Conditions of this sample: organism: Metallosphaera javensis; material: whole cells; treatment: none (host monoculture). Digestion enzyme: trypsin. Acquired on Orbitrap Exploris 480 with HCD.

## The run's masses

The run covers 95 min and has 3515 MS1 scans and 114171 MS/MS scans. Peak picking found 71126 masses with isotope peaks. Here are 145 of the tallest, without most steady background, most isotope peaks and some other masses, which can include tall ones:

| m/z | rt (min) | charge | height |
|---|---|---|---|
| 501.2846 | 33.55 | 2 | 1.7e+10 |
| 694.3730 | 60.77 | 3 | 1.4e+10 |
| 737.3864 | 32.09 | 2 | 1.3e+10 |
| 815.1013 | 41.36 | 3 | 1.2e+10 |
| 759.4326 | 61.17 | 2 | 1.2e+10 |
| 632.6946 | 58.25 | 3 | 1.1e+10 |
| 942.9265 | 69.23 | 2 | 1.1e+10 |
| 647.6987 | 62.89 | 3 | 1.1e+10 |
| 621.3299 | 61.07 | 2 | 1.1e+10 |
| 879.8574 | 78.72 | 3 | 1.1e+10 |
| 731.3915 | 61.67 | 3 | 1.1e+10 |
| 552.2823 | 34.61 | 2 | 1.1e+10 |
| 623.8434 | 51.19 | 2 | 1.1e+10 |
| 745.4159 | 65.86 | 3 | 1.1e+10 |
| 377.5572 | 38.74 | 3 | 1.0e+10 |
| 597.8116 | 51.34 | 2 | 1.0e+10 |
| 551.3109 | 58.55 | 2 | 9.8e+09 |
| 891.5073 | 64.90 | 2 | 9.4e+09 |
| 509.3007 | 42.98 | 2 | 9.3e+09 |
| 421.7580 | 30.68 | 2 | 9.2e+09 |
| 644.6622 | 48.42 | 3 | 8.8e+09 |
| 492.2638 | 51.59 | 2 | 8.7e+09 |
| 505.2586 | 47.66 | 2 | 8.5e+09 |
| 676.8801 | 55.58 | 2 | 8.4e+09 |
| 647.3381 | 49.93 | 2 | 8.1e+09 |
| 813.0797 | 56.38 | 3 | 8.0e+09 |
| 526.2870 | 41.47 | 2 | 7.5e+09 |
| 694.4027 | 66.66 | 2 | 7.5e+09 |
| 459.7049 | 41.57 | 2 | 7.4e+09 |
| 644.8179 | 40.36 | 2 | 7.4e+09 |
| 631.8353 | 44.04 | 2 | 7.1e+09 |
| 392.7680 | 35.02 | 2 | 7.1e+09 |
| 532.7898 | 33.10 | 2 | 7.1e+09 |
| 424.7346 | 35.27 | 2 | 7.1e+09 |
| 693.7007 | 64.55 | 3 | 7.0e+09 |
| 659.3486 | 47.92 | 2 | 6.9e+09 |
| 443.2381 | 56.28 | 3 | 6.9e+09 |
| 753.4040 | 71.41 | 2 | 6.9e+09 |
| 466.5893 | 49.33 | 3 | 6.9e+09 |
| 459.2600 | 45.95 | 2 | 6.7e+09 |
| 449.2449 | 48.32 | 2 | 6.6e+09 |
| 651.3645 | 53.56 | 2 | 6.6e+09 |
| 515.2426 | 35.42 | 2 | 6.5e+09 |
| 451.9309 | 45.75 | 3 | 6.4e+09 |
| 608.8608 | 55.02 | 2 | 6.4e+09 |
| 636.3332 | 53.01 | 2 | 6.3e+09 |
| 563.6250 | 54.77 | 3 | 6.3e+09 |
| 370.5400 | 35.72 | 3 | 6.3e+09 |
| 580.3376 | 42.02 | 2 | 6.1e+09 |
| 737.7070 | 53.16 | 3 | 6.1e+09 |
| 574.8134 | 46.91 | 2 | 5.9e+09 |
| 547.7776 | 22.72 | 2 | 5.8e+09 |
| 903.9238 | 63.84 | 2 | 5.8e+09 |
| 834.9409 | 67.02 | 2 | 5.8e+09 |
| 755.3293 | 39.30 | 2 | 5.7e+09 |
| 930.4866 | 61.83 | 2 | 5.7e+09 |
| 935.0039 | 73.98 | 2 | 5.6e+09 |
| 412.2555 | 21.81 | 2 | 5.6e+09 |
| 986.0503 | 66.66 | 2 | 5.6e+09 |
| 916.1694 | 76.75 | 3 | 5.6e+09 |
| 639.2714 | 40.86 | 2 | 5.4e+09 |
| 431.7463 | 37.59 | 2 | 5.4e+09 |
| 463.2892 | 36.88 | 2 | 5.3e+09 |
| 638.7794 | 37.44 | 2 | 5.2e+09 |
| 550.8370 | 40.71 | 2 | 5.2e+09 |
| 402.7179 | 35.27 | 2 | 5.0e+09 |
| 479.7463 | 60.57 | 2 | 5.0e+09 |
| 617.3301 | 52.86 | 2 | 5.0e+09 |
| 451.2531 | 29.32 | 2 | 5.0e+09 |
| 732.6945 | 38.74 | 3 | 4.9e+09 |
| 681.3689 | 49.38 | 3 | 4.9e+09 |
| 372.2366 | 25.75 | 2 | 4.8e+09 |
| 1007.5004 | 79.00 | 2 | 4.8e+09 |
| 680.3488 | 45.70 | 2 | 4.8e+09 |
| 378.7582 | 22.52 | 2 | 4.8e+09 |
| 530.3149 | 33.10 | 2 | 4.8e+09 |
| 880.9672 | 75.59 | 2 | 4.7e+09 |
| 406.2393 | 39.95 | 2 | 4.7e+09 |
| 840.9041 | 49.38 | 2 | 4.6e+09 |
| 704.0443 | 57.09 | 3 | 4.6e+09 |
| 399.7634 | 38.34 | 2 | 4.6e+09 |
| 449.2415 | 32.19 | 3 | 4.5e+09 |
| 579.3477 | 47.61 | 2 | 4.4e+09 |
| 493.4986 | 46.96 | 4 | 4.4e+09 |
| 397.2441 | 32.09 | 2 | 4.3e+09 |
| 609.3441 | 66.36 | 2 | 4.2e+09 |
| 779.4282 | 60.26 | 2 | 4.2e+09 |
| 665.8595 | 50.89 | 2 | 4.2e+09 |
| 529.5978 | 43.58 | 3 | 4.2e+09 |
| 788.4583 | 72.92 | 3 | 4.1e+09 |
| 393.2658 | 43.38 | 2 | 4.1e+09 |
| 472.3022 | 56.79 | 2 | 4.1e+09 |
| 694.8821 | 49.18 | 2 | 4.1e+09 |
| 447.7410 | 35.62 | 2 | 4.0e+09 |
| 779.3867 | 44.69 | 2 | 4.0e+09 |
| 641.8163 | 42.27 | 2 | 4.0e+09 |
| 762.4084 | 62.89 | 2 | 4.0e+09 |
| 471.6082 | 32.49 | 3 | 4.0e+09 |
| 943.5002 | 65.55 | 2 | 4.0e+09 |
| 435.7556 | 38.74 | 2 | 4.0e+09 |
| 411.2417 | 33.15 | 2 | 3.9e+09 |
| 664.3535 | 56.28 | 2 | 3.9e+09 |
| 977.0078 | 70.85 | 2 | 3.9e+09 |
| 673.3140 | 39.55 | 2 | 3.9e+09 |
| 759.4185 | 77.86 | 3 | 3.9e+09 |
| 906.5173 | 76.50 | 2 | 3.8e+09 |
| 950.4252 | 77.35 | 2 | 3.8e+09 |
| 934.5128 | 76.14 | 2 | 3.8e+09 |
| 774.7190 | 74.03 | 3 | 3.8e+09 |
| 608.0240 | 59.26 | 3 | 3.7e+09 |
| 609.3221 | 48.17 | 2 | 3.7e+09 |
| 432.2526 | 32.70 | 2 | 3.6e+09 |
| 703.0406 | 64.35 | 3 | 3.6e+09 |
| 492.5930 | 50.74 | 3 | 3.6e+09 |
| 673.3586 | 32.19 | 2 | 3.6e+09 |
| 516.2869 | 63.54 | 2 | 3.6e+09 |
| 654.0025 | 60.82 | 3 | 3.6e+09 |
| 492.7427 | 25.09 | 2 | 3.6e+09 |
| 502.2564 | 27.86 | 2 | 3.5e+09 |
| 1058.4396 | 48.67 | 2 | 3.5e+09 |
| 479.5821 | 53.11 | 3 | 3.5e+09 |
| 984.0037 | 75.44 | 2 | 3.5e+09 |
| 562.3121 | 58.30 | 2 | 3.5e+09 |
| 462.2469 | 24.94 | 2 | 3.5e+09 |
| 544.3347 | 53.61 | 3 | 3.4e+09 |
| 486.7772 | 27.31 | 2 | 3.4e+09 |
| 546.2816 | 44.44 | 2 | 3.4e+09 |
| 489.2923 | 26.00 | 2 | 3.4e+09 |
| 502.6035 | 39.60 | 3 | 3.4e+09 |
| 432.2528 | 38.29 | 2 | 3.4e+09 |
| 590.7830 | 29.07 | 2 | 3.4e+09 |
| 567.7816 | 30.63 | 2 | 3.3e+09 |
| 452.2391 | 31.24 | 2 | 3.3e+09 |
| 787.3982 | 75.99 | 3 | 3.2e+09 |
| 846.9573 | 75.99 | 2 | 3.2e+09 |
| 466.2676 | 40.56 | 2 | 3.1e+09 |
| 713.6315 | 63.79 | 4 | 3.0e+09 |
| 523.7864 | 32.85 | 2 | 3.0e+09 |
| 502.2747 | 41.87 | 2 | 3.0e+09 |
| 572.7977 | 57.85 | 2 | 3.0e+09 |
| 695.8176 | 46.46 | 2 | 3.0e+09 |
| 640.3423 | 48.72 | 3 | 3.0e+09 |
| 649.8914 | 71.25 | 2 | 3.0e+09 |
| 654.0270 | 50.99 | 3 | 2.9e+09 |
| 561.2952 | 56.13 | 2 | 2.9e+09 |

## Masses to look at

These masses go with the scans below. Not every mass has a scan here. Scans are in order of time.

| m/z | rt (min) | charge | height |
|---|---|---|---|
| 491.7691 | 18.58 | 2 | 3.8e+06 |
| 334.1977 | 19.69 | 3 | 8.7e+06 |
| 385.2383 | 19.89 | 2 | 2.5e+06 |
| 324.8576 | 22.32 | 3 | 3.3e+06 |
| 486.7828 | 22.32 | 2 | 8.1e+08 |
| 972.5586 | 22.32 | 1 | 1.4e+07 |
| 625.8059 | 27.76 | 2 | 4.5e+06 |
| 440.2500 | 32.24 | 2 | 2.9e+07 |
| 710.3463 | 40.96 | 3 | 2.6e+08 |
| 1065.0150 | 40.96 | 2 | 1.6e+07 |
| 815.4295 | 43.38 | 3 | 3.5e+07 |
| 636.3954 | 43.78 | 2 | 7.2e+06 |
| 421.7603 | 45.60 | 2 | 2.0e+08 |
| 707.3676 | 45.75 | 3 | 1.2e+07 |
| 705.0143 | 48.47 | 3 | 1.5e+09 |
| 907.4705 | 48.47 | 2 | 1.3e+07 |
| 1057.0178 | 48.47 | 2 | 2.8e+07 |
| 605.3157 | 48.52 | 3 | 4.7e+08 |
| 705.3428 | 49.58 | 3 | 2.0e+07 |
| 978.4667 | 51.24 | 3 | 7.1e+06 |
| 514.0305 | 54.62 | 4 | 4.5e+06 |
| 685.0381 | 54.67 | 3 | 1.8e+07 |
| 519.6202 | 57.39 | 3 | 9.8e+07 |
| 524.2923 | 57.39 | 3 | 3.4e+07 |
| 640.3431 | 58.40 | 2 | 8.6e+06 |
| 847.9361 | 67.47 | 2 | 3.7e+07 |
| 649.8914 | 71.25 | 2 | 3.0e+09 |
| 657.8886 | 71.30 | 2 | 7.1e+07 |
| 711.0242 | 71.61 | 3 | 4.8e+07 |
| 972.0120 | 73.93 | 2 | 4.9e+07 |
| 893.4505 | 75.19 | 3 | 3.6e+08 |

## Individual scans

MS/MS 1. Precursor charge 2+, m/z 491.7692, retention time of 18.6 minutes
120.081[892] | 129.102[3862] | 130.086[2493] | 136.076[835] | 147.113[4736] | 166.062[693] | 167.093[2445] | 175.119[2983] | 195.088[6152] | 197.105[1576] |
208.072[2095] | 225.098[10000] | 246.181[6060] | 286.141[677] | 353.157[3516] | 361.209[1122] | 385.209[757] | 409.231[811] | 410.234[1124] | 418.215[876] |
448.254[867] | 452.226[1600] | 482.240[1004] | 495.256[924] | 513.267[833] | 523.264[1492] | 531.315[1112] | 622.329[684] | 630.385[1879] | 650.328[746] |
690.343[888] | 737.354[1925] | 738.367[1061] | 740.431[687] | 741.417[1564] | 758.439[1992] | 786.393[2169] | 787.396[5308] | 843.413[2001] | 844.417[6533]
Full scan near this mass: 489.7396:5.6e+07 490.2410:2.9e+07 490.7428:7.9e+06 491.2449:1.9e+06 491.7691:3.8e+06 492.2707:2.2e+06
Suggested sequence: SHQVAVDVK 0.99
Ion assignments: 129.102 -> y1-H2O; 130.086 -> y1-NH3; 147.113 -> y1; 197.105 -> a2; 225.098 -> b2; 246.181 -> y2; 286.141 -> internal AVD; 353.157 -> b3; 361.209 -> y3; 385.209 -> internal VAVD; 448.254 -> y8++; 452.226 -> b4; 523.264 -> b5; 531.315 -> y5; 622.329 -> b6; 630.385 -> y6; 737.354 -> b7; 740.431 -> y7-H2O; 741.417 -> y7-NH3; 758.439 -> y7

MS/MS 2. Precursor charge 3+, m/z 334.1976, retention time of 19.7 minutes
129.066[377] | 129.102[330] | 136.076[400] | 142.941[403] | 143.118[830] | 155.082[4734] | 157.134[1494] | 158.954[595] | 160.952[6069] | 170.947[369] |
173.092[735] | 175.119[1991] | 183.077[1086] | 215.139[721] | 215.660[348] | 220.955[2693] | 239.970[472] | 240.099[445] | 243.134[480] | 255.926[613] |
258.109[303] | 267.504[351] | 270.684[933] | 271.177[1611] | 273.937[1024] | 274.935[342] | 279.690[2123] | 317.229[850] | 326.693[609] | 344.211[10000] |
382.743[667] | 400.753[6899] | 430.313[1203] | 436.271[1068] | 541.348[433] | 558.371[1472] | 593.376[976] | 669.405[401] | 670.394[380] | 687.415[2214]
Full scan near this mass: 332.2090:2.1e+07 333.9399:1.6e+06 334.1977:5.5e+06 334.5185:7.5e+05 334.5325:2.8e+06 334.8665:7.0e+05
Suggested sequence: not identified

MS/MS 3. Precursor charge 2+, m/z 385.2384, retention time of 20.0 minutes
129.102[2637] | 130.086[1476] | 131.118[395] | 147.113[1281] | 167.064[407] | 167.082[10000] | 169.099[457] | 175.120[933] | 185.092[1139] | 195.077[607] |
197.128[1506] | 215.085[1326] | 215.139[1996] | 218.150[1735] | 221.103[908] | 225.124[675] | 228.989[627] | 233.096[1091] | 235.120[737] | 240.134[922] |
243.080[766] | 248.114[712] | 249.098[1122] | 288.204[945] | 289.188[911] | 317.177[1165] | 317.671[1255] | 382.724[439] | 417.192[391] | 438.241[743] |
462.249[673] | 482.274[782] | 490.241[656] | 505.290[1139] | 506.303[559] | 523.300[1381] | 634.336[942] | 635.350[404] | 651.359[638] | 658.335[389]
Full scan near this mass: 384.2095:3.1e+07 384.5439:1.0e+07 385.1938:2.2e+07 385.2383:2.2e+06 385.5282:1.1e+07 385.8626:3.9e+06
Suggested sequence: not identified

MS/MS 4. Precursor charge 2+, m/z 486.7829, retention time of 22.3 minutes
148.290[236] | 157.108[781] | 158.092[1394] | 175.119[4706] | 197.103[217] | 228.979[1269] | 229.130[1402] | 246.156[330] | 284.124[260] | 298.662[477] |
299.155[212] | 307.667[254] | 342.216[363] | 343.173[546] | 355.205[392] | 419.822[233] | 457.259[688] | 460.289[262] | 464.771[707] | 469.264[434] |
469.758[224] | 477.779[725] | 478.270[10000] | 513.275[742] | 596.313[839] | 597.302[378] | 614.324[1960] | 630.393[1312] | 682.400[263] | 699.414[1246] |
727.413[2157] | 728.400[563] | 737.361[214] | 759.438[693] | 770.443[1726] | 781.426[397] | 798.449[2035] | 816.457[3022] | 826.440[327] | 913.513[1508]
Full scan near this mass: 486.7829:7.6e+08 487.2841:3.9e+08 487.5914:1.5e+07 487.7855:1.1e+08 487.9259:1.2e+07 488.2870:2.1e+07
Suggested sequence: RGEGLTLAR 0.99
Ion assignments: 157.108 -> y1-H2O; 158.092 -> y1-NH3; 175.119 -> y1; 197.103 -> b2-NH3; 229.130 -> y2-NH3; 246.156 -> y2; 298.662 -> b6-H2O++; 299.155 -> b6-NH3++; 307.667 -> b6++; 342.216 -> y3-NH3; 343.173 -> b3; 355.205 -> b7-H2O++; 460.289 -> y4; 477.779 -> precursor-H2O++; 478.270 -> precursor-NH3++; 513.275 -> b5; 596.313 -> b6-H2O; 597.302 -> b6-NH3; 614.324 -> b6; 630.393 -> y6; 699.414 -> a7; 727.413 -> b7; 759.438 -> y7; 781.426 -> b8-NH3; 798.449 -> b8; 816.457 -> y8

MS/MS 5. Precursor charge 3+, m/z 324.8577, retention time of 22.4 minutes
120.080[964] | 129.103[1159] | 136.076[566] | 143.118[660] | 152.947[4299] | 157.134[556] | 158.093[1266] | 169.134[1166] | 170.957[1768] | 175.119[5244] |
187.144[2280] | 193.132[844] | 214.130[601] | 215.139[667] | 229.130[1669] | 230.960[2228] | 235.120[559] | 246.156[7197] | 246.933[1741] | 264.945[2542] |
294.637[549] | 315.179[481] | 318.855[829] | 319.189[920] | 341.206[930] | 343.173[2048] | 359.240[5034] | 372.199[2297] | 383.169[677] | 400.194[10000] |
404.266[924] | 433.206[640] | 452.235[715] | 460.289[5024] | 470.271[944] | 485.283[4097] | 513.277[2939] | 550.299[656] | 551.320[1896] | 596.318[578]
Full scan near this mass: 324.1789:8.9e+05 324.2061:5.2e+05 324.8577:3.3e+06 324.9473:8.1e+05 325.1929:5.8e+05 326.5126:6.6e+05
Same neutral mass as scan 4, at another charge and at about the same time. Recurring here: scan 4's b3, b5, y1, y2 and y4.
Suggested sequence: RGEGLTLAR 0.99
Ion assignments: 158.093 -> y1-NH3; 175.119 -> y1; 187.144 -> internal LT-CO; 214.130 -> b2; 215.139 -> internal LT; 229.130 -> y2-NH3; 246.156 -> y2; 315.179 -> a3; 318.855 -> precursor-H2O+++; 319.189 -> precursor-H2O+++ M+1; 343.173 -> b3; 359.240 -> y3; 372.199 -> a4; 383.169 -> b4-NH3; 400.194 -> b4; 460.289 -> y4; 485.283 -> a5; 513.277 -> b5; 596.318 -> b6-H2O

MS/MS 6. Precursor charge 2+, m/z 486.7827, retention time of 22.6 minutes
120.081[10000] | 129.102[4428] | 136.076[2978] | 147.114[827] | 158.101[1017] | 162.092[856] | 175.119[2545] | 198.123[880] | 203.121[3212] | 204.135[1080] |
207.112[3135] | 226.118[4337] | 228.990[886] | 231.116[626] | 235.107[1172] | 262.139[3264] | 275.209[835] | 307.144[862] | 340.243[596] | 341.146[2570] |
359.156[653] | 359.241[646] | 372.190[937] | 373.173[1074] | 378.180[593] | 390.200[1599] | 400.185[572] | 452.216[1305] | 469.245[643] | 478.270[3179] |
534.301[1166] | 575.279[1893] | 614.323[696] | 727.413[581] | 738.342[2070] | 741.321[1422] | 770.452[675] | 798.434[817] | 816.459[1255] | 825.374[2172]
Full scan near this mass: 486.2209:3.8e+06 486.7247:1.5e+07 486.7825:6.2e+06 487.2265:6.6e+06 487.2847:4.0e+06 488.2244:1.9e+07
Same precursor as scan 4 and at about the same time. Shared peaks include scan 4's b6, b7, y1 and y8.
Suggested sequence: RGEGLTLAR 0.90
Ion assignments: 175.119 -> y1; 359.241 -> y3; 478.270 -> precursor-NH3++; 614.323 -> b6; 727.413 -> b7; 816.459 -> y8

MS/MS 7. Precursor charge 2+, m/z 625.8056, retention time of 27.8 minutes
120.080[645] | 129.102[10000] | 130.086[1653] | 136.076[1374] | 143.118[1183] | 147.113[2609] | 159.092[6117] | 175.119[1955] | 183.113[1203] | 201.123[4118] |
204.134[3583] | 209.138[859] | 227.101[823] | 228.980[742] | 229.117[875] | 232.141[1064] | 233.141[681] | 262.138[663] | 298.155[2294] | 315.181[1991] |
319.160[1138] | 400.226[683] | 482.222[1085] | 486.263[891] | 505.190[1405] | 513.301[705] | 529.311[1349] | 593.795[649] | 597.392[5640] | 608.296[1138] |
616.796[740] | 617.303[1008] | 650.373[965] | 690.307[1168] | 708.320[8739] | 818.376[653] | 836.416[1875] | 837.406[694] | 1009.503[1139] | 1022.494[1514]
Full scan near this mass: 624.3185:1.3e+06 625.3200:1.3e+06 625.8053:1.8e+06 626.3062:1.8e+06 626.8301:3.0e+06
Suggested sequence: EVWKPEYDGK 0.99
Ion assignments: 129.102 -> y1-H2O; 130.086 -> y1-NH3; 136.076 -> Imm-Y; 147.113 -> y1; 159.092 -> Imm-W; 201.123 -> a2; 204.134 -> y2; 227.101 -> internal PE; 229.117 -> b2; 315.181 -> internal WK; 319.160 -> y3; 482.222 -> y4; 505.190 -> internal PEYD; 616.796 -> precursor-H2O++; 617.303 -> precursor-H2O++ M+1; 690.307 -> y6-H2O; 708.320 -> y6; 836.416 -> y7; 1022.494 -> y8

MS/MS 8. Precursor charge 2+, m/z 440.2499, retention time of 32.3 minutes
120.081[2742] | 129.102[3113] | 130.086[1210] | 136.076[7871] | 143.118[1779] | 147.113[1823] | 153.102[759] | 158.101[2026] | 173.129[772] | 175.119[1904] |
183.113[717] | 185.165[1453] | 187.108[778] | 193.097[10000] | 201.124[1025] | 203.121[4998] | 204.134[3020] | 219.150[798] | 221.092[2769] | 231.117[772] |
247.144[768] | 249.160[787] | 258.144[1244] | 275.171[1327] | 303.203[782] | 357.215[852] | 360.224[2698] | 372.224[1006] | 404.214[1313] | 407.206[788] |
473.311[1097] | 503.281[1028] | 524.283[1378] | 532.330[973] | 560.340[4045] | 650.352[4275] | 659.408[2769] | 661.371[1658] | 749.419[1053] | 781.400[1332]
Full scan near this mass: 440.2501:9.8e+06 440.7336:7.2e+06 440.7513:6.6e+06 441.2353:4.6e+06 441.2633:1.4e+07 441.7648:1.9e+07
Suggested sequence: GYVSIGVGK 0.99
Ion assignments: 129.102 -> y1-H2O; 130.086 -> y1-NH3; 136.076 -> Imm-Y; 147.113 -> y1; 173.129 -> internal SI-CO; 183.113 -> internal SI-H2O; 187.108 -> y2-NH3; 193.097 -> a2; 201.124 -> internal SI; 204.134 -> y2; 221.092 -> b2; 258.144 -> internal SIG; 303.203 -> y3; 357.215 -> internal VSIG; 360.224 -> y4; 473.311 -> y5; 560.340 -> y6; 659.408 -> y7

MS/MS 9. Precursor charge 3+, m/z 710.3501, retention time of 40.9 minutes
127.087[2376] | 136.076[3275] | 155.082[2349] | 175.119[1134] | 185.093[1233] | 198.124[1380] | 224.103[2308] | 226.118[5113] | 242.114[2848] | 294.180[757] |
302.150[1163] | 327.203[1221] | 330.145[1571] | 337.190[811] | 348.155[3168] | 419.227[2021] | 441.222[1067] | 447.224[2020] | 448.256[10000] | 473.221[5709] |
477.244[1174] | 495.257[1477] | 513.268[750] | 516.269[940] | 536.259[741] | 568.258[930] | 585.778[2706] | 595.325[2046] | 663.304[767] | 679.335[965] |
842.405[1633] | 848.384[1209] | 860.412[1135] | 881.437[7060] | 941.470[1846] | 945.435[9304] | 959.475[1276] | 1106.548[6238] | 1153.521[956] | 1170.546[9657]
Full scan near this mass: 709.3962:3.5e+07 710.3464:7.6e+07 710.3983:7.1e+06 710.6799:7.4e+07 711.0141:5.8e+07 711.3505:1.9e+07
Suggested sequence: GPSLGTPSYVPQPGQM(ox)GFHR 0.90
Ion assignments: 127.087 -> a2; 136.076 -> Imm-Y; 155.082 -> b2; 175.119 -> y1; 185.093 -> internal PS; 198.124 -> internal PQ-CO; 224.103 -> b3-H2O; 226.118 -> internal PQ; 242.114 -> b3; 330.145 -> internal PSY-H2O; 337.190 -> b4-H2O; 348.155 -> internal PSY; 441.222 -> y8-CH4SO++; 447.224 -> internal PSYV; 473.221 -> y8++; 495.257 -> b6-H2O; 513.268 -> b6; 516.269 -> y4; 585.778 -> y10++; 663.304 -> y5; 679.335 -> b8-H2O; 842.405 -> b9-H2O; 848.384 -> y7; 860.412 -> b9; 881.437 -> y8-CH4SO; 941.470 -> b10-H2O; 945.435 -> y8; 959.475 -> b10; 1106.548 -> y10-CH4SO; 1153.521 -> y10-NH3; 1170.546 -> y10

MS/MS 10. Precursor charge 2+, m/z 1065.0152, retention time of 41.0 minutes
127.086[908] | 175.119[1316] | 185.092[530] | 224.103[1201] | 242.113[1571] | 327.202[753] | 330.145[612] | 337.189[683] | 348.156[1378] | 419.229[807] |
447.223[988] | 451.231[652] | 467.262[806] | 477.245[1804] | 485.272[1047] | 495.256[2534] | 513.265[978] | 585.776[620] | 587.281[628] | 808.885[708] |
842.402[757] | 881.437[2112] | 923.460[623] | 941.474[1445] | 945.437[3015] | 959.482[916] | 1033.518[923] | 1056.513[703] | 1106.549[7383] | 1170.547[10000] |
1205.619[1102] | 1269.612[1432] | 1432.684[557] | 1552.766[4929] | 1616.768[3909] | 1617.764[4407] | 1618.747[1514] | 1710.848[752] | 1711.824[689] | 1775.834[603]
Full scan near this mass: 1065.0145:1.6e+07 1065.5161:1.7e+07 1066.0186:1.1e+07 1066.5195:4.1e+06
Same neutral mass as scan 9, in a different charge state and at about the same time. The peaks in common include scan 9's b3, b6, b10, y1, y8, y10 and y10++.
Suggested sequence: GPSLGTPSYVPQPGQM(ox)GFHR 0.90
Ion assignments: 127.086 -> a2; 175.119 -> y1; 185.092 -> internal PS; 224.103 -> b3-H2O; 242.113 -> b3; 330.145 -> internal PSY-H2O; 337.189 -> b4-H2O; 348.156 -> internal PSY; 447.223 -> internal PSYV; 485.272 -> a6; 495.256 -> b6-H2O; 513.265 -> b6; 585.776 -> y10++; 808.885 -> y14++; 842.402 -> b9-H2O; 881.437 -> y8-CH4SO; 941.474 -> b10-H2O; 945.437 -> y8; 959.482 -> b10; 1106.549 -> y10-CH4SO; 1170.547 -> y10; 1205.619 -> y11-CH4SO; 1269.612 -> y11; 1432.684 -> y12; 1552.766 -> y14-CH4SO; 1616.768 -> y14; 1617.764 -> y14 M+1

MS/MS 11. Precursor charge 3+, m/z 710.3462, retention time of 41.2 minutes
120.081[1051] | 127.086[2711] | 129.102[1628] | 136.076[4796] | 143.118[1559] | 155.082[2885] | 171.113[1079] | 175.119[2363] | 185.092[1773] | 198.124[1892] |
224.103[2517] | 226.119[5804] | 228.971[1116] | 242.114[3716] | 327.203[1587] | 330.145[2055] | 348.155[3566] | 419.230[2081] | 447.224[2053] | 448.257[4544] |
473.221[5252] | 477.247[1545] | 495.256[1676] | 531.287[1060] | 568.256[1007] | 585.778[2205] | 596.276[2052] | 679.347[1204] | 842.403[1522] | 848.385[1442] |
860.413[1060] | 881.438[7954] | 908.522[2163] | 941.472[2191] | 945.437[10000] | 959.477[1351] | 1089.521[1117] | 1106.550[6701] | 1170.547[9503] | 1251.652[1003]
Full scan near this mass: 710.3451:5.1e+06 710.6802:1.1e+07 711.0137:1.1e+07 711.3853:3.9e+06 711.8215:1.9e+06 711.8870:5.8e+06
Same neutral mass as scan 10, in a different charge state and at about the same time. The peaks in common include that scan's b3, b10, y1, y8, y10 and y10++.
Suggested sequence: GPSLGTPSYVPQPGQM(ox)GFHR 0.90
Ion assignments: 120.081 -> Imm-F; 127.086 -> a2; 136.076 -> Imm-Y; 143.118 -> internal LG-CO; 155.082 -> b2; 171.113 -> internal LG; 175.119 -> y1; 185.092 -> internal PS; 198.124 -> internal PQ-CO; 224.103 -> b3-H2O; 226.119 -> internal PQ; 242.114 -> b3; 330.145 -> internal PSY-H2O; 348.155 -> internal PSY; 447.224 -> internal PSYV; 473.221 -> y8++; 495.256 -> b6-H2O; 585.778 -> y10++; 679.347 -> b8-H2O; 842.403 -> b9-H2O; 848.385 -> y7; 860.413 -> b9; 881.438 -> y8-CH4SO; 941.472 -> b10-H2O; 945.437 -> y8; 959.477 -> b10; 1106.550 -> y10-CH4SO; 1170.547 -> y10

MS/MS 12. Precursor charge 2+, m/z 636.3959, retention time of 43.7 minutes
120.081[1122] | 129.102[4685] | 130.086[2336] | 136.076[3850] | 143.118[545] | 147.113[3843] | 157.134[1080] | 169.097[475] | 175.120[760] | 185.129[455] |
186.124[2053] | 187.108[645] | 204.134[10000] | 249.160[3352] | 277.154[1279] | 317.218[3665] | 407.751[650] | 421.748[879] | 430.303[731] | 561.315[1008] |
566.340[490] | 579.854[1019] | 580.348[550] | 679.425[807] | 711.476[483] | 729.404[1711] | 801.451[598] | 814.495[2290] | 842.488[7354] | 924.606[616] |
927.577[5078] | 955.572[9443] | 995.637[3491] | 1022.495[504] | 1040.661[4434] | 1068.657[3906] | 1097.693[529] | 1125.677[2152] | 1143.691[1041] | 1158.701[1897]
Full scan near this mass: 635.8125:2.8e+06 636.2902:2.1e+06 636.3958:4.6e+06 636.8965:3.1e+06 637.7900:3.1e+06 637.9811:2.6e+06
Suggested sequence: IYAGRPAIIIGK 0.99
Ion assignments: 129.102 -> y1-H2O; 130.086 -> y1-NH3; 136.076 -> Imm-Y; 147.113 -> y1; 157.134 -> internal AI-CO; 169.097 -> internal PA; 185.129 -> internal AI; 186.124 -> y2-H2O; 187.108 -> y2-NH3; 204.134 -> y2; 249.160 -> a2; 277.154 -> b2; 317.218 -> y3; 421.748 -> b8++; 430.303 -> y4; 561.315 -> b5; 579.854 -> y11++; 711.476 -> y7; 729.404 -> b7; 814.495 -> a8; 842.488 -> b8; 924.606 -> y9; 927.577 -> a9; 955.572 -> b9; 995.637 -> y10; 1040.661 -> a10; 1068.657 -> b10; 1125.677 -> b11; 1158.701 -> y11

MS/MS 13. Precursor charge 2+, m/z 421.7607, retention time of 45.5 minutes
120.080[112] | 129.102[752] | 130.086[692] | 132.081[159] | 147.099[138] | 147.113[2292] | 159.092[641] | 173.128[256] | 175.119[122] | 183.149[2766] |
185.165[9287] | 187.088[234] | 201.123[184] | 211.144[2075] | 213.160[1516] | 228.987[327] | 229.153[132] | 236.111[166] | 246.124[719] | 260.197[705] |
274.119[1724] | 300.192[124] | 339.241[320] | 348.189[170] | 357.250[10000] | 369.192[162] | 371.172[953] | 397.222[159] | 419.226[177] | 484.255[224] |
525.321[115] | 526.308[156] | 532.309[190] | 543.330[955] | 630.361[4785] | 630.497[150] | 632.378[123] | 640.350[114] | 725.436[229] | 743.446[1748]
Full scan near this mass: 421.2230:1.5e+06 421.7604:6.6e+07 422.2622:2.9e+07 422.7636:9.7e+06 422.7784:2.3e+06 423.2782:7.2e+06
Suggested sequence: VISWPIK 0.99
Ion assignments: 129.102 -> y1-H2O; 130.086 -> y1-NH3; 147.113 -> y1; 159.092 -> Imm-W; 173.128 -> internal IS-CO; 183.149 -> internal PI-CO; 185.165 -> a2; 201.123 -> internal IS; 211.144 -> internal PI; 213.160 -> b2; 246.124 -> internal SW-CO; 260.197 -> y2; 274.119 -> internal SW; 300.192 -> b3; 339.241 -> y3-H2O; 357.250 -> y3; 371.172 -> internal SWP; 397.222 -> internal WPI; 484.255 -> internal ISWP; 525.321 -> y4-H2O; 526.308 -> y4-NH3; 543.330 -> y4; 630.361 -> y5; 725.436 -> y6-H2O; 743.446 -> y6

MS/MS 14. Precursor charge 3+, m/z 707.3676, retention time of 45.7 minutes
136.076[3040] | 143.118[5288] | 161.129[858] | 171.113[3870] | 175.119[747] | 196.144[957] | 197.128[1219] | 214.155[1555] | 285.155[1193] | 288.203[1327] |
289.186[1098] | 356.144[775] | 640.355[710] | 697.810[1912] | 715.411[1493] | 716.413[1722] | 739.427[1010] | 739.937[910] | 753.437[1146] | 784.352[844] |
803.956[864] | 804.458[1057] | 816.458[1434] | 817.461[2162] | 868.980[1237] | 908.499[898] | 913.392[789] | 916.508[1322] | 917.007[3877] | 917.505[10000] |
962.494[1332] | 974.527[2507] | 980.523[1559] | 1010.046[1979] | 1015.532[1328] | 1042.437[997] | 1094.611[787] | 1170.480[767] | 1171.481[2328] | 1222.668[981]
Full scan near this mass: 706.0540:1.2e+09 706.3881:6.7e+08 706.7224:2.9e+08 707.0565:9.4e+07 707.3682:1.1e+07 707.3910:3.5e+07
Suggested sequence: RQNQIIYQNPYEAVDIR 0.90
Ion assignments: 136.076 -> Imm-Y; 175.119 -> y1; 288.203 -> y2; 640.355 -> b5; 753.437 -> b6; 916.508 -> b7; 962.494 -> y8

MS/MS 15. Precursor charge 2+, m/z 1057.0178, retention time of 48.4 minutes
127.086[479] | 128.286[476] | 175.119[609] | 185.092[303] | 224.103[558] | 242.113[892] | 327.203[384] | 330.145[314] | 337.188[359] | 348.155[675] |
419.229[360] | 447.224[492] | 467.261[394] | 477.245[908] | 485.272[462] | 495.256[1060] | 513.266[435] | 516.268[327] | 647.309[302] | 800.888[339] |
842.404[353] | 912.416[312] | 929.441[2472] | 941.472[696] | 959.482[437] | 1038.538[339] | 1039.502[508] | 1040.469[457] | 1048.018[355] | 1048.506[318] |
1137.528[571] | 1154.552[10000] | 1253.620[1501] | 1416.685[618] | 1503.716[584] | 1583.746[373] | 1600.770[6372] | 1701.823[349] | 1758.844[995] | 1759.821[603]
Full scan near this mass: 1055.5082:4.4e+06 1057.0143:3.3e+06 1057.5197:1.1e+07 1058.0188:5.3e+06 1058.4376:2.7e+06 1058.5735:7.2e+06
Compared with scan 10, this peptide measures about 15.99 Da lighter. The peaks in common include scan 10's b3, b6, b10 and y1. Moved by the same mass: scan 10's y8 to 929.441, y10 to 1154.552, y11 to 1253.620, y12 to 1416.685, y14 to 1600.770.
Suggested sequence: GPSLGTPSYVPQPGQMGFHR 0.99
Ion assignments: 127.086 -> a2; 175.119 -> y1; 185.092 -> internal PS; 224.103 -> b3-H2O; 242.113 -> b3; 330.145 -> internal PSY-H2O; 337.188 -> b4-H2O; 348.155 -> internal PSY; 447.224 -> internal PSYV; 485.272 -> a6; 495.256 -> b6-H2O; 513.266 -> b6; 516.268 -> y4; 647.309 -> y5; 800.888 -> y14++; 842.404 -> b9-H2O; 912.416 -> y8-NH3; 929.441 -> y8; 941.472 -> b10-H2O; 959.482 -> b10; 1040.469 -> y9-NH3; 1048.018 -> precursor-H2O++; 1048.506 -> precursor-NH3++; 1137.528 -> y10-NH3; 1154.552 -> y10; 1253.620 -> y11; 1416.685 -> y12; 1503.716 -> y13; 1583.746 -> y14-NH3; 1600.770 -> y14; 1701.823 -> y15; 1758.844 -> y16

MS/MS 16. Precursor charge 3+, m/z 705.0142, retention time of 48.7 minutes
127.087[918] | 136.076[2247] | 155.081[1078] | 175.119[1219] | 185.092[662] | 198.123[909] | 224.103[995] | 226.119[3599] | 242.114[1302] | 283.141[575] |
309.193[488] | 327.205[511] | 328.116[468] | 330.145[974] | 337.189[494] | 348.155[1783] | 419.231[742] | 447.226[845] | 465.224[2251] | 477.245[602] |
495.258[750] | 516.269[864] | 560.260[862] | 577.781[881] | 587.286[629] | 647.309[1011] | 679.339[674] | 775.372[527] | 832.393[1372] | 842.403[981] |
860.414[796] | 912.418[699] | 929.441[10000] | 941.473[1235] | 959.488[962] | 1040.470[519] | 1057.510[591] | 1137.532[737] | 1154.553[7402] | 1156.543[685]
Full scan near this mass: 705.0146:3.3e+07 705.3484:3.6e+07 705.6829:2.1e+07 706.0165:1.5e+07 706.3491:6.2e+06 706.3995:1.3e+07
The same neutral mass as scan 15, at another charge and at about the same time. Shared peaks include scan 15's b3, b10, y1, y4, y5, y8 and y10.
Suggested sequence: GPSLGTPSYVPQPGQMGFHR 0.99
Ion assignments: 127.087 -> a2; 136.076 -> Imm-Y; 155.081 -> b2; 175.119 -> y1; 185.092 -> internal PS; 198.123 -> internal PQ-CO; 224.103 -> b3-H2O; 226.119 -> internal PQ; 242.114 -> b3; 283.141 -> internal QPG; 330.145 -> internal PSY-H2O; 337.189 -> b4-H2O; 348.155 -> internal PSY; 447.226 -> internal PSYV; 465.224 -> y8++; 495.258 -> b6-H2O; 516.269 -> y4; 577.781 -> y10++; 647.309 -> y5; 679.339 -> b8-H2O; 775.372 -> y6; 832.393 -> y7; 842.403 -> b9-H2O; 860.414 -> b9; 912.418 -> y8-NH3; 929.441 -> y8; 941.473 -> b10-H2O; 959.488 -> b10; 1040.470 -> y9-NH3; 1057.510 -> y9; 1137.532 -> y10-NH3; 1154.553 -> y10

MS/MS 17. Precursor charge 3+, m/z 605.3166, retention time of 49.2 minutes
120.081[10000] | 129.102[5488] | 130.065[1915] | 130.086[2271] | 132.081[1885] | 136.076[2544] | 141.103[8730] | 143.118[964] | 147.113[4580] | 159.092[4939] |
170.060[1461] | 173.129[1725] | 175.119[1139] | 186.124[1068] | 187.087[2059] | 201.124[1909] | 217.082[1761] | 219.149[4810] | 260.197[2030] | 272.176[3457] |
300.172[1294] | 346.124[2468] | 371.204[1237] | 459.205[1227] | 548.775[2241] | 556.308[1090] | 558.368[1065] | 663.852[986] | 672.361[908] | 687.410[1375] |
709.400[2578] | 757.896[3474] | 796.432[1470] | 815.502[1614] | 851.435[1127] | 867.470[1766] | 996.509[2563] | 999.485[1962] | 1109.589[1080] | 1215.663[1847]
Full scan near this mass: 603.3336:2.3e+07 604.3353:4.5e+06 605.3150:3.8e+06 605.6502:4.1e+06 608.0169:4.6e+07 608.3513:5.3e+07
Suggested sequence: LWGNQGDEVKEGQIIK 0.98
Ion assignments: 129.102 -> y1-H2O; 130.086 -> y1-NH3; 147.113 -> y1; 159.092 -> Imm-W; 260.197 -> y2; 272.176 -> a2; 300.172 -> b2; 558.368 -> y5; 663.852 -> y12-NH3++; 672.361 -> y12++; 687.410 -> y6; 757.896 -> y14++; 815.502 -> y7; 1215.663 -> y11

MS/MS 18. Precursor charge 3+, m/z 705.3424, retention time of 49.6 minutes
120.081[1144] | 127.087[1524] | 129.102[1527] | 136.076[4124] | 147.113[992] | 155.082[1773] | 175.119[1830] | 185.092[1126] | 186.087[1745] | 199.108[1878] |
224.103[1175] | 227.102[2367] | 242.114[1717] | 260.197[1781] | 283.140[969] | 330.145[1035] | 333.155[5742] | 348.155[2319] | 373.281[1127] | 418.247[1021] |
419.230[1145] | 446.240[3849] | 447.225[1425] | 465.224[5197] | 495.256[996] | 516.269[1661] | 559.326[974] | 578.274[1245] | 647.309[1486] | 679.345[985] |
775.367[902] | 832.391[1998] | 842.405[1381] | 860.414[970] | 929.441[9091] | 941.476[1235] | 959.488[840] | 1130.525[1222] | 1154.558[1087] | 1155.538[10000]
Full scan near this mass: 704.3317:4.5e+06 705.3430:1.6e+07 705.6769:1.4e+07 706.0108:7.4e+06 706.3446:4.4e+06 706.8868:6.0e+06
Against scan 15, the neutral mass is about 0.98 Da heavier. Shared peaks include that scan's b3, b10, y1, y4, y5 and y8. Moved by the same mass: that scan's y10 to 1155.538.
Suggested sequence: GPSLGTPSYVPQ(deam)PGQMGFHR 0.98
Ion assignments: 120.081 -> Imm-F; 127.087 -> a2; 136.076 -> Imm-Y; 155.082 -> b2; 175.119 -> y1; 185.092 -> internal PS; 186.087 -> internal GQ; 199.108 -> internal TP; 224.103 -> b3-H2O; 227.102 -> internal PQ(deam); 242.114 -> b3; 283.140 -> internal PGQ; 330.145 -> internal PSY-H2O; 348.155 -> internal PSY; 447.225 -> internal PSYV; 465.224 -> y8++; 495.256 -> b6-H2O; 516.269 -> y4; 578.274 -> y10++; 647.309 -> y5; 679.345 -> b8-H2O; 775.367 -> y6; 832.391 -> y7; 842.405 -> b9-H2O; 860.414 -> b9; 929.441 -> y8; 941.476 -> b10-H2O; 959.488 -> b10; 1155.538 -> y10

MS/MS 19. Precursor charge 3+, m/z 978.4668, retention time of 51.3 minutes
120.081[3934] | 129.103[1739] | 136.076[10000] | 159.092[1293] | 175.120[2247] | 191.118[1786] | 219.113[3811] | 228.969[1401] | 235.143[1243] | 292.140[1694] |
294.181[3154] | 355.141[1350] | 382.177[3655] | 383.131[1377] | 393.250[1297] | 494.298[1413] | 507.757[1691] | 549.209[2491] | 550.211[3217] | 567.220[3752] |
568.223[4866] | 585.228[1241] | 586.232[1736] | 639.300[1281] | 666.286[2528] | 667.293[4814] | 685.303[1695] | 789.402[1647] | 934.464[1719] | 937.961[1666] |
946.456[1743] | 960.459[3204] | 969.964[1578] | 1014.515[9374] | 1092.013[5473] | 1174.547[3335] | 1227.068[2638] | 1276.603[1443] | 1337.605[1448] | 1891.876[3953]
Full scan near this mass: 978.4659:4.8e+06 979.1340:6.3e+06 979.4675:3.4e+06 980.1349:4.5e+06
Suggested sequence: FAYVGNVPGHPLENTYC(cam)PQC(cam)GNVAIR 0.90
Ion assignments: 120.081 -> Imm-F; 136.076 -> Imm-Y; 175.120 -> y1; 191.118 -> a2; 219.113 -> b2; 292.140 -> internal PGH; 382.177 -> b3; 507.757 -> y9++; 549.209 -> internal YC(cam)PQ; 789.402 -> y7; 946.456 -> y16++; 960.459 -> b17++; 1014.515 -> y9; 1092.013 -> y19++; 1174.547 -> y10; 1227.068 -> y22++; 1276.603 -> y23++; 1337.605 -> y11; 1891.876 -> y16

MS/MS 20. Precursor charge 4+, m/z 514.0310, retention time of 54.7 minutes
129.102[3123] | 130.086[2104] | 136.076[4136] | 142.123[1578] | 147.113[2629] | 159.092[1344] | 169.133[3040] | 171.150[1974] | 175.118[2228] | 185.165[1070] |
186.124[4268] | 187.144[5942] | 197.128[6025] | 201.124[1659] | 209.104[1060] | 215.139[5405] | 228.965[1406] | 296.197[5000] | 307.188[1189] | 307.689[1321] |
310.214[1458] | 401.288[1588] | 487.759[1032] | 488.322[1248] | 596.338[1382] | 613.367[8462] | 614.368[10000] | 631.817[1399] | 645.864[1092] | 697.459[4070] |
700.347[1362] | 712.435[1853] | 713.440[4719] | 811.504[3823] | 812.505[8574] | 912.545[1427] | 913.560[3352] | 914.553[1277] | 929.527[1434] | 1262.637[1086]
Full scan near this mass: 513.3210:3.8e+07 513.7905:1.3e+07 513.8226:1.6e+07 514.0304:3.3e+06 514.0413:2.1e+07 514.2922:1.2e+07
Suggested sequence: NVITLLHGAGGTYMHSLIR 0.90
Ion assignments: 136.076 -> Imm-Y; 175.118 -> y1; 186.124 -> a2; 401.288 -> y3; 488.322 -> y4; 631.817 -> y12++; 700.347 -> y13++; 1262.637 -> y12

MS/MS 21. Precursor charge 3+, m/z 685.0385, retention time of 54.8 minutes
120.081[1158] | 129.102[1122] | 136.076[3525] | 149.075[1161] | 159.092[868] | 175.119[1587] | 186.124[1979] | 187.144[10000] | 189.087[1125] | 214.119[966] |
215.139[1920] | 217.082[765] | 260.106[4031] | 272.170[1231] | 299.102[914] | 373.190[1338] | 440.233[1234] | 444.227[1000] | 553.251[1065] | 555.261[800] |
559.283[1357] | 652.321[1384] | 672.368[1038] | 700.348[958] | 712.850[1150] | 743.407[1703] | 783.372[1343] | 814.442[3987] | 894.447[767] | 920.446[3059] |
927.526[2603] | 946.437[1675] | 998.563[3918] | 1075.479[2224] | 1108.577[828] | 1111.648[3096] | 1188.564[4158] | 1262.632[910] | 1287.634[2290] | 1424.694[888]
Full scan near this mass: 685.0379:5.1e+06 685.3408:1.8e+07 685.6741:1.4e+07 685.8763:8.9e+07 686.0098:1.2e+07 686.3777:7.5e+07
The same neutral mass as scan 20, in a different charge state and at about the same time. Shared peaks include scan 20's y1, y12 and y13++.
Suggested sequence: NVITLLHGAGGTYMHSLIR 0.60
Ion assignments: 136.076 -> Imm-Y; 175.119 -> y1; 186.124 -> a2; 214.119 -> b2; 559.283 -> y10-NH3++; 700.348 -> y13++; 1188.564 -> y11-NH3; 1262.632 -> y12
Probable second peptide in the scan: TLGWTAHVIEYVEDQHR (3+, m/z 685.34): 215.139 -> b2; 440.233 -> y3; 555.261 -> y4; 783.372 -> y6; 946.437 -> y7; 1075.479 -> y8; 1108.577 -> b10; 1287.634 -> y10; 1424.694 -> y11

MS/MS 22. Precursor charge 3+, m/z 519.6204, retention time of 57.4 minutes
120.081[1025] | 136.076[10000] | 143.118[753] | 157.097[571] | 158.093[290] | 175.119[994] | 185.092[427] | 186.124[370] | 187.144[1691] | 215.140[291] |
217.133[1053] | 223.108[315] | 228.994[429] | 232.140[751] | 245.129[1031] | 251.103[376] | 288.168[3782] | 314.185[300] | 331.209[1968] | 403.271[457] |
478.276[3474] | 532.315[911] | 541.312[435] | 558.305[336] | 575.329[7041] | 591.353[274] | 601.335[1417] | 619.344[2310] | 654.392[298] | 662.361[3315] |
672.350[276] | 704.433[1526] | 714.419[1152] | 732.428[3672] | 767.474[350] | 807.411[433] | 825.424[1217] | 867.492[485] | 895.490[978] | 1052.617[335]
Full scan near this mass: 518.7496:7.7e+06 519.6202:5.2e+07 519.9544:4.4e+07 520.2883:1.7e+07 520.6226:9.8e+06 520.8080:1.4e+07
Suggested sequence: K(me)FLESLYSPFVGR 0.90
Ion assignments: 120.081 -> Imm-F; 136.076 -> Imm-Y; 157.097 -> internal VG; 158.093 -> y1-NH3; 175.119 -> y1; 185.092 -> internal SP; 217.133 -> internal PF-CO; 223.108 -> internal YS-CO; 232.140 -> y2; 245.129 -> internal PF; 251.103 -> internal YS; 288.168 -> y5++; 314.185 -> y3-NH3; 331.209 -> y3; 403.271 -> b3; 478.276 -> y4; 532.315 -> b4; 558.305 -> y5-NH3; 575.329 -> y5; 591.353 -> a5; 601.335 -> b5-H2O; 619.344 -> b5; 662.361 -> y6; 704.433 -> a6; 714.419 -> b6-H2O; 732.428 -> b6; 807.411 -> y7-H2O; 825.424 -> y7; 867.492 -> a7; 895.490 -> b7

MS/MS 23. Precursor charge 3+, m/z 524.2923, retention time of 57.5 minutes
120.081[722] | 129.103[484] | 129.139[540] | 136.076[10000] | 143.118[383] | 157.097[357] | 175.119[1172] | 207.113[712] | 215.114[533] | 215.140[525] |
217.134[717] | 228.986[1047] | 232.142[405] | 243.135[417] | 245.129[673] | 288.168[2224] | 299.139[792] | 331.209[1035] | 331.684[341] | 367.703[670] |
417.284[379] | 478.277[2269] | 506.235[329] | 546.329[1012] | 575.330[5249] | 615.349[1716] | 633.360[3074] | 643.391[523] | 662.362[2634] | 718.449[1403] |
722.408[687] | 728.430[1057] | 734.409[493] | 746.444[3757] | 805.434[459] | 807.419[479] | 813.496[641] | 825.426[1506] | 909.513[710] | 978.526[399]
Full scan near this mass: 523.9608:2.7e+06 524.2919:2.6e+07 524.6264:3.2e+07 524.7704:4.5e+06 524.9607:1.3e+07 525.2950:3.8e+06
Against scan 22, this peptide measures about 14.02 Da heavier. The peaks in common include scan 22's y1, y2, y3, y4, y5, y5++, y6 and y7. Shifted by that mass: scan 22's b4 to 546.329, b5 to 633.360, b6 to 746.444, b7 to 909.513.
Suggested sequence: K(me)FLE(me)SLYSPFVGR 0.85
Ion assignments: 120.081 -> Imm-F; 129.103 -> internal VG-CO; 136.076 -> Imm-Y; 157.097 -> internal VG; 175.119 -> y1; 215.114 -> y2-NH3; 217.134 -> internal PF-CO; 232.142 -> y2; 245.129 -> internal PF; 288.168 -> y5++; 331.209 -> y3; 331.684 -> y6++; 478.277 -> y4; 546.329 -> b4; 575.330 -> y5; 615.349 -> b5-H2O; 633.360 -> b5; 662.362 -> y6; 718.449 -> a6; 728.430 -> b6-H2O; 746.444 -> b6; 807.419 -> y7-H2O; 825.426 -> y7; 909.513 -> b7; 978.526 -> b8-H2O

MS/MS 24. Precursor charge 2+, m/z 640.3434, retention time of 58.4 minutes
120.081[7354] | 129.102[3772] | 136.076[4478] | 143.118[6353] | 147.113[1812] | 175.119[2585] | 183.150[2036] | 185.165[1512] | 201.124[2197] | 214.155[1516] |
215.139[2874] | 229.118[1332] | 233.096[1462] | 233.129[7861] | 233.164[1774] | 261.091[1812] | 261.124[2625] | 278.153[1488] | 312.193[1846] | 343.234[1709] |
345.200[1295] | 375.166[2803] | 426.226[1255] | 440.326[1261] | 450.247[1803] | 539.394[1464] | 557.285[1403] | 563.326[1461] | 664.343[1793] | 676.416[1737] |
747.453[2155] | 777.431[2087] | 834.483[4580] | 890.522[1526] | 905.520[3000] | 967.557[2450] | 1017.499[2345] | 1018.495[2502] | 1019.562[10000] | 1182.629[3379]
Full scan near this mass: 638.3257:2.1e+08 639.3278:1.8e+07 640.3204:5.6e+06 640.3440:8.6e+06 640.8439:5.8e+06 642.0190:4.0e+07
Suggested sequence: PYNASALLGFAR 0.99
Ion assignments: 120.081 -> Imm-F; 136.076 -> Imm-Y; 175.119 -> y1; 233.129 -> a2; 261.124 -> b2; 375.166 -> b3; 450.247 -> y4; 563.326 -> y5; 676.416 -> y6; 747.453 -> y7; 834.483 -> y8; 905.520 -> y9; 1017.499 -> b10-NH3; 1018.495 -> b10-NH3 M+1; 1019.562 -> y10; 1182.629 -> y11

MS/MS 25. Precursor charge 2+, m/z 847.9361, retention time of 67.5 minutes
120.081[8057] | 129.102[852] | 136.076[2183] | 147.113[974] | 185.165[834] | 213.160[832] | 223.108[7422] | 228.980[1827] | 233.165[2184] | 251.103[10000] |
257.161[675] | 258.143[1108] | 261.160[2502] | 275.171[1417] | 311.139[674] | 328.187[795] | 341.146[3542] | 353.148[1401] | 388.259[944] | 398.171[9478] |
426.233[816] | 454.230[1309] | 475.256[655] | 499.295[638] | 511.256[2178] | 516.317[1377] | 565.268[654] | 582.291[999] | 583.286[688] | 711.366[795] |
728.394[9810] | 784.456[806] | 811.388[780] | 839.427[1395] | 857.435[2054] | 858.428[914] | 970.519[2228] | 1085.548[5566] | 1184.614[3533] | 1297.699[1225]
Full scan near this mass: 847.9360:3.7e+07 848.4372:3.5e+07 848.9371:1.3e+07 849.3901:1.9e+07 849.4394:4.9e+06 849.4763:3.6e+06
Suggested sequence: SYFLVDLEPDQIQK 0.99
Ion assignments: 120.081 -> Imm-F; 129.102 -> y1-H2O; 136.076 -> Imm-Y; 147.113 -> y1; 185.165 -> internal LV-CO; 213.160 -> internal LV; 223.108 -> a2; 233.165 -> internal FL-CO; 251.103 -> b2; 257.161 -> y2-H2O; 258.143 -> y2-NH3; 261.160 -> internal FL; 275.171 -> y2; 311.139 -> internal YF; 328.187 -> internal LVD; 341.146 -> internal PDQ; 388.259 -> y3; 398.171 -> b3; 454.230 -> internal PDQI; 475.256 -> internal FLVD; 511.256 -> b4; 516.317 -> y4; 582.291 -> internal PDQIQ; 711.366 -> y6-NH3; 728.394 -> y6; 839.427 -> precursor-NH3++; 857.435 -> y7; 970.519 -> y8; 1085.548 -> y9; 1184.614 -> y10; 1297.699 -> y11

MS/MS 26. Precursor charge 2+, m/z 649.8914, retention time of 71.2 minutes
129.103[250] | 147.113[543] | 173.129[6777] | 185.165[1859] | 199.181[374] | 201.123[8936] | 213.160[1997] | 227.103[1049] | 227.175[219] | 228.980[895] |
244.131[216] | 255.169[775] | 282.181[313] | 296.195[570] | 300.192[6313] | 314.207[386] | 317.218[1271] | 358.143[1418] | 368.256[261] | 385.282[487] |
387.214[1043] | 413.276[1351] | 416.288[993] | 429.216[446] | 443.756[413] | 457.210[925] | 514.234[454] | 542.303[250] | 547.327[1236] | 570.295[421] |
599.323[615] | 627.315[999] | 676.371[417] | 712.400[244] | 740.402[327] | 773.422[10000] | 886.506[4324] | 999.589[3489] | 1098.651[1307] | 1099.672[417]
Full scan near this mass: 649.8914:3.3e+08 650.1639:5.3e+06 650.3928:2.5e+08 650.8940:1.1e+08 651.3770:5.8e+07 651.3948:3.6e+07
Suggested sequence: SLVILPEMVGLK 0.99
Ion assignments: 129.103 -> y1-H2O; 147.113 -> y1; 173.129 -> a2; 185.165 -> internal LV-CO; 199.181 -> internal IL-CO; 201.123 -> b2; 213.160 -> internal LV; 227.103 -> internal PE; 227.175 -> internal IL; 282.181 -> b3-H2O; 300.192 -> b3; 317.218 -> y3; 358.143 -> internal PEM; 385.282 -> a4; 387.214 -> y7++; 413.276 -> b4; 416.288 -> y4; 443.756 -> y8++; 457.210 -> internal PEMV; 514.234 -> internal PEMVG; 547.327 -> y5; 627.315 -> internal PEMVGL; 676.371 -> y6; 773.422 -> y7; 886.506 -> y8; 999.589 -> y9; 1098.651 -> y10

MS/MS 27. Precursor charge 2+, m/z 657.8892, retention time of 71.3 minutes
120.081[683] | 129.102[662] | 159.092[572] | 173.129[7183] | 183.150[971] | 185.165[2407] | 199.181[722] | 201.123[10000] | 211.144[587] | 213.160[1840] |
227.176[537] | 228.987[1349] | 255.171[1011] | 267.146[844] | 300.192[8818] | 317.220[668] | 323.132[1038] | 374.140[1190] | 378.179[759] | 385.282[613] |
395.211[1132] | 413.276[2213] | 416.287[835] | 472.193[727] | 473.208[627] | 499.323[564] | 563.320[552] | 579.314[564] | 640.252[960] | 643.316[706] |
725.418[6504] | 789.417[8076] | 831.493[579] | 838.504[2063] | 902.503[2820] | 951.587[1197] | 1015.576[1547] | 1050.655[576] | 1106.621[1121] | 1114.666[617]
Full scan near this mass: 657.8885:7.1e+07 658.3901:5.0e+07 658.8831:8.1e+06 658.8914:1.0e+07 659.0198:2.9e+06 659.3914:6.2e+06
Against scan 26, this peptide measures about 16.00 Da heavier. Recurring here: that scan's b2, b3, b4, y3 and y4. Moved by the same mass, divided by the ion's charge: that scan's y5 to 563.320, y7 to 789.417, y7++ to 395.211, y8 to 902.503, y9 to 1015.576.
Suggested sequence: SLVILPEM(ox)VGLK 0.99
Ion assignments: 129.102 -> y1-H2O; 173.129 -> a2; 183.150 -> internal LP-CO; 185.165 -> internal LV-CO; 199.181 -> internal IL-CO; 201.123 -> b2; 211.144 -> internal LP; 213.160 -> internal LV; 227.176 -> internal IL; 300.192 -> b3; 317.220 -> y3; 374.140 -> internal PEM(ox); 385.282 -> a4; 395.211 -> y7++; 413.276 -> b4; 416.287 -> y4; 473.208 -> internal PEM(ox)V; 499.323 -> y5-CH4SO; 563.320 -> y5; 643.316 -> internal PEM(ox)VGL; 725.418 -> y7-CH4SO; 789.417 -> y7; 838.504 -> y8-CH4SO; 902.503 -> y8; 951.587 -> y9-CH4SO; 1015.576 -> y9; 1050.655 -> y10-CH4SO

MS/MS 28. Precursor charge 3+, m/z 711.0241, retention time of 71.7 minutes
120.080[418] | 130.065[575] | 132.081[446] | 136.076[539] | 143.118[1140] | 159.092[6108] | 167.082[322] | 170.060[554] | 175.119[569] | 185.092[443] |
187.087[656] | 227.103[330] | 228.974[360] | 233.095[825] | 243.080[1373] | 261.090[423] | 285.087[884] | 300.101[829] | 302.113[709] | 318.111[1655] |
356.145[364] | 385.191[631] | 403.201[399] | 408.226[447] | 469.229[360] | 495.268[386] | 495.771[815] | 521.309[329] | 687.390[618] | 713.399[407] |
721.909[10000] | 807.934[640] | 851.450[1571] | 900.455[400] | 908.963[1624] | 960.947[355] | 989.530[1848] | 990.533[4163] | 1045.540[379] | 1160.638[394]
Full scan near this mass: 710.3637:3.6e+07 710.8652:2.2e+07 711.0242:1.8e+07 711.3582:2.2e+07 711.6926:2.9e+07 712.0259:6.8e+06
Suggested sequence: GAWDSGDPGLLFIDEINRR 0.90
Ion assignments: 120.080 -> Imm-F; 159.092 -> Imm-W; 175.119 -> y1; 302.113 -> internal WD; 687.390 -> y5; 713.399 -> y12-NH3++; 721.909 -> y12++; 807.934 -> y14++; 851.450 -> y15++; 900.455 -> y16-NH3++; 908.963 -> y16++; 1045.540 -> y8-NH3
Probable second peptide in the scan: EMGIPEELLNFK (2+, m/z 710.36): 261.090 -> b2; 318.111 -> b3; 408.226 -> y3; 521.309 -> y4; 989.530 -> y8

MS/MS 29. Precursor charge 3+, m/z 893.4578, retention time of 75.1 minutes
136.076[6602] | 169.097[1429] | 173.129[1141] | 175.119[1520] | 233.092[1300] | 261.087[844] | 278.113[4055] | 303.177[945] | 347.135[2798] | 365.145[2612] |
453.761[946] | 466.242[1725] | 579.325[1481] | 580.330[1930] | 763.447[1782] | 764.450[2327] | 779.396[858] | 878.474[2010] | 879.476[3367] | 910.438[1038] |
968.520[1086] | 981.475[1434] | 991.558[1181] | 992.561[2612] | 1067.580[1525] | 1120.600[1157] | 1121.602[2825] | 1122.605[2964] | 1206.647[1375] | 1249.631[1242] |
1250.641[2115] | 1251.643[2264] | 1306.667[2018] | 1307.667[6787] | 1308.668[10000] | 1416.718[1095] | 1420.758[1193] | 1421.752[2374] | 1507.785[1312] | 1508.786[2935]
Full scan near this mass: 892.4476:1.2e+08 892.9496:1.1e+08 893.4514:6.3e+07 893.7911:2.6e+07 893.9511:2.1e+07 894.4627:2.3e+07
Suggested sequence: LTLFGEHAVVYGEPAIAMAISETMK 0.90
Ion assignments: 136.076 -> Imm-Y; 779.396 -> y7; 910.438 -> y8; 968.520 -> b9; 981.475 -> y9; 1067.580 -> b10; 1416.718 -> b13

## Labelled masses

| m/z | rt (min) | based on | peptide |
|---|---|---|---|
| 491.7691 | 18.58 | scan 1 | SHQVAVDVK |
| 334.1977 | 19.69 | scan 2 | unassigned |
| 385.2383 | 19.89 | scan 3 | unassigned |
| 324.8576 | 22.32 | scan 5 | RGEGLTLAR |
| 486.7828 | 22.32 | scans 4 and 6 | RGEGLTLAR |
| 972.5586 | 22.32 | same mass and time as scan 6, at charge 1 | RGEGLTLAR |
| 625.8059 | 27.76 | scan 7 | EVWKPEYDGK |
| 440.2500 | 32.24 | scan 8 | GYVSIGVGK |
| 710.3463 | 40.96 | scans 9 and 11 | GPSLGTPSYVPQPGQM(ox)GFHR |
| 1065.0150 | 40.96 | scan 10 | GPSLGTPSYVPQPGQM(ox)GFHR |
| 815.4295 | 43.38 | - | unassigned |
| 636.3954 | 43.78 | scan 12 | IYAGRPAIIIGK |
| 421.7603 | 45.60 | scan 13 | VISWPIK |
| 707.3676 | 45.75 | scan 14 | RQNQIIYQNPYEAVDIR |
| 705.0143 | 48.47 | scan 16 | GPSLGTPSYVPQPGQMGFHR |
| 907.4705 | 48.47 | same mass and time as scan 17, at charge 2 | LWGNQGDEVKEGQIIK |
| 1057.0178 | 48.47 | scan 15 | GPSLGTPSYVPQPGQMGFHR |
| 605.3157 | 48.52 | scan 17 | LWGNQGDEVKEGQIIK |
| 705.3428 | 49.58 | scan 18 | GPSLGTPSYVPQ(deam)PGQMGFHR |
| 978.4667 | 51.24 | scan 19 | FAYVGNVPGHPLENTYC(cam)PQC(cam)GNVAIR |
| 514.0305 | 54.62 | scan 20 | NVITLLHGAGGTYMHSLIR |
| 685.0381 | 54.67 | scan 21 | NVITLLHGAGGTYMHSLIR (uncertain) |
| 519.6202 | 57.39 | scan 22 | K(me)FLESLYSPFVGR |
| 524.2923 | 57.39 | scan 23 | K(me)FLE(me)SLYSPFVGR |
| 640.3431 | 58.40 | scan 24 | PYNASALLGFAR |
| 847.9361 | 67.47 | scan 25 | SYFLVDLEPDQIQK |
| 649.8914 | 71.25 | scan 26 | SLVILPEMVGLK |
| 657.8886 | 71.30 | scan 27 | SLVILPEM(ox)VGLK |
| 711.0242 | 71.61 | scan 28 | GAWDSGDPGLLFIDEINRR |
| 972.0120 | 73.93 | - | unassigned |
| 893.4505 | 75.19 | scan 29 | LTLFGEHAVVYGEPAIAMAISETMK |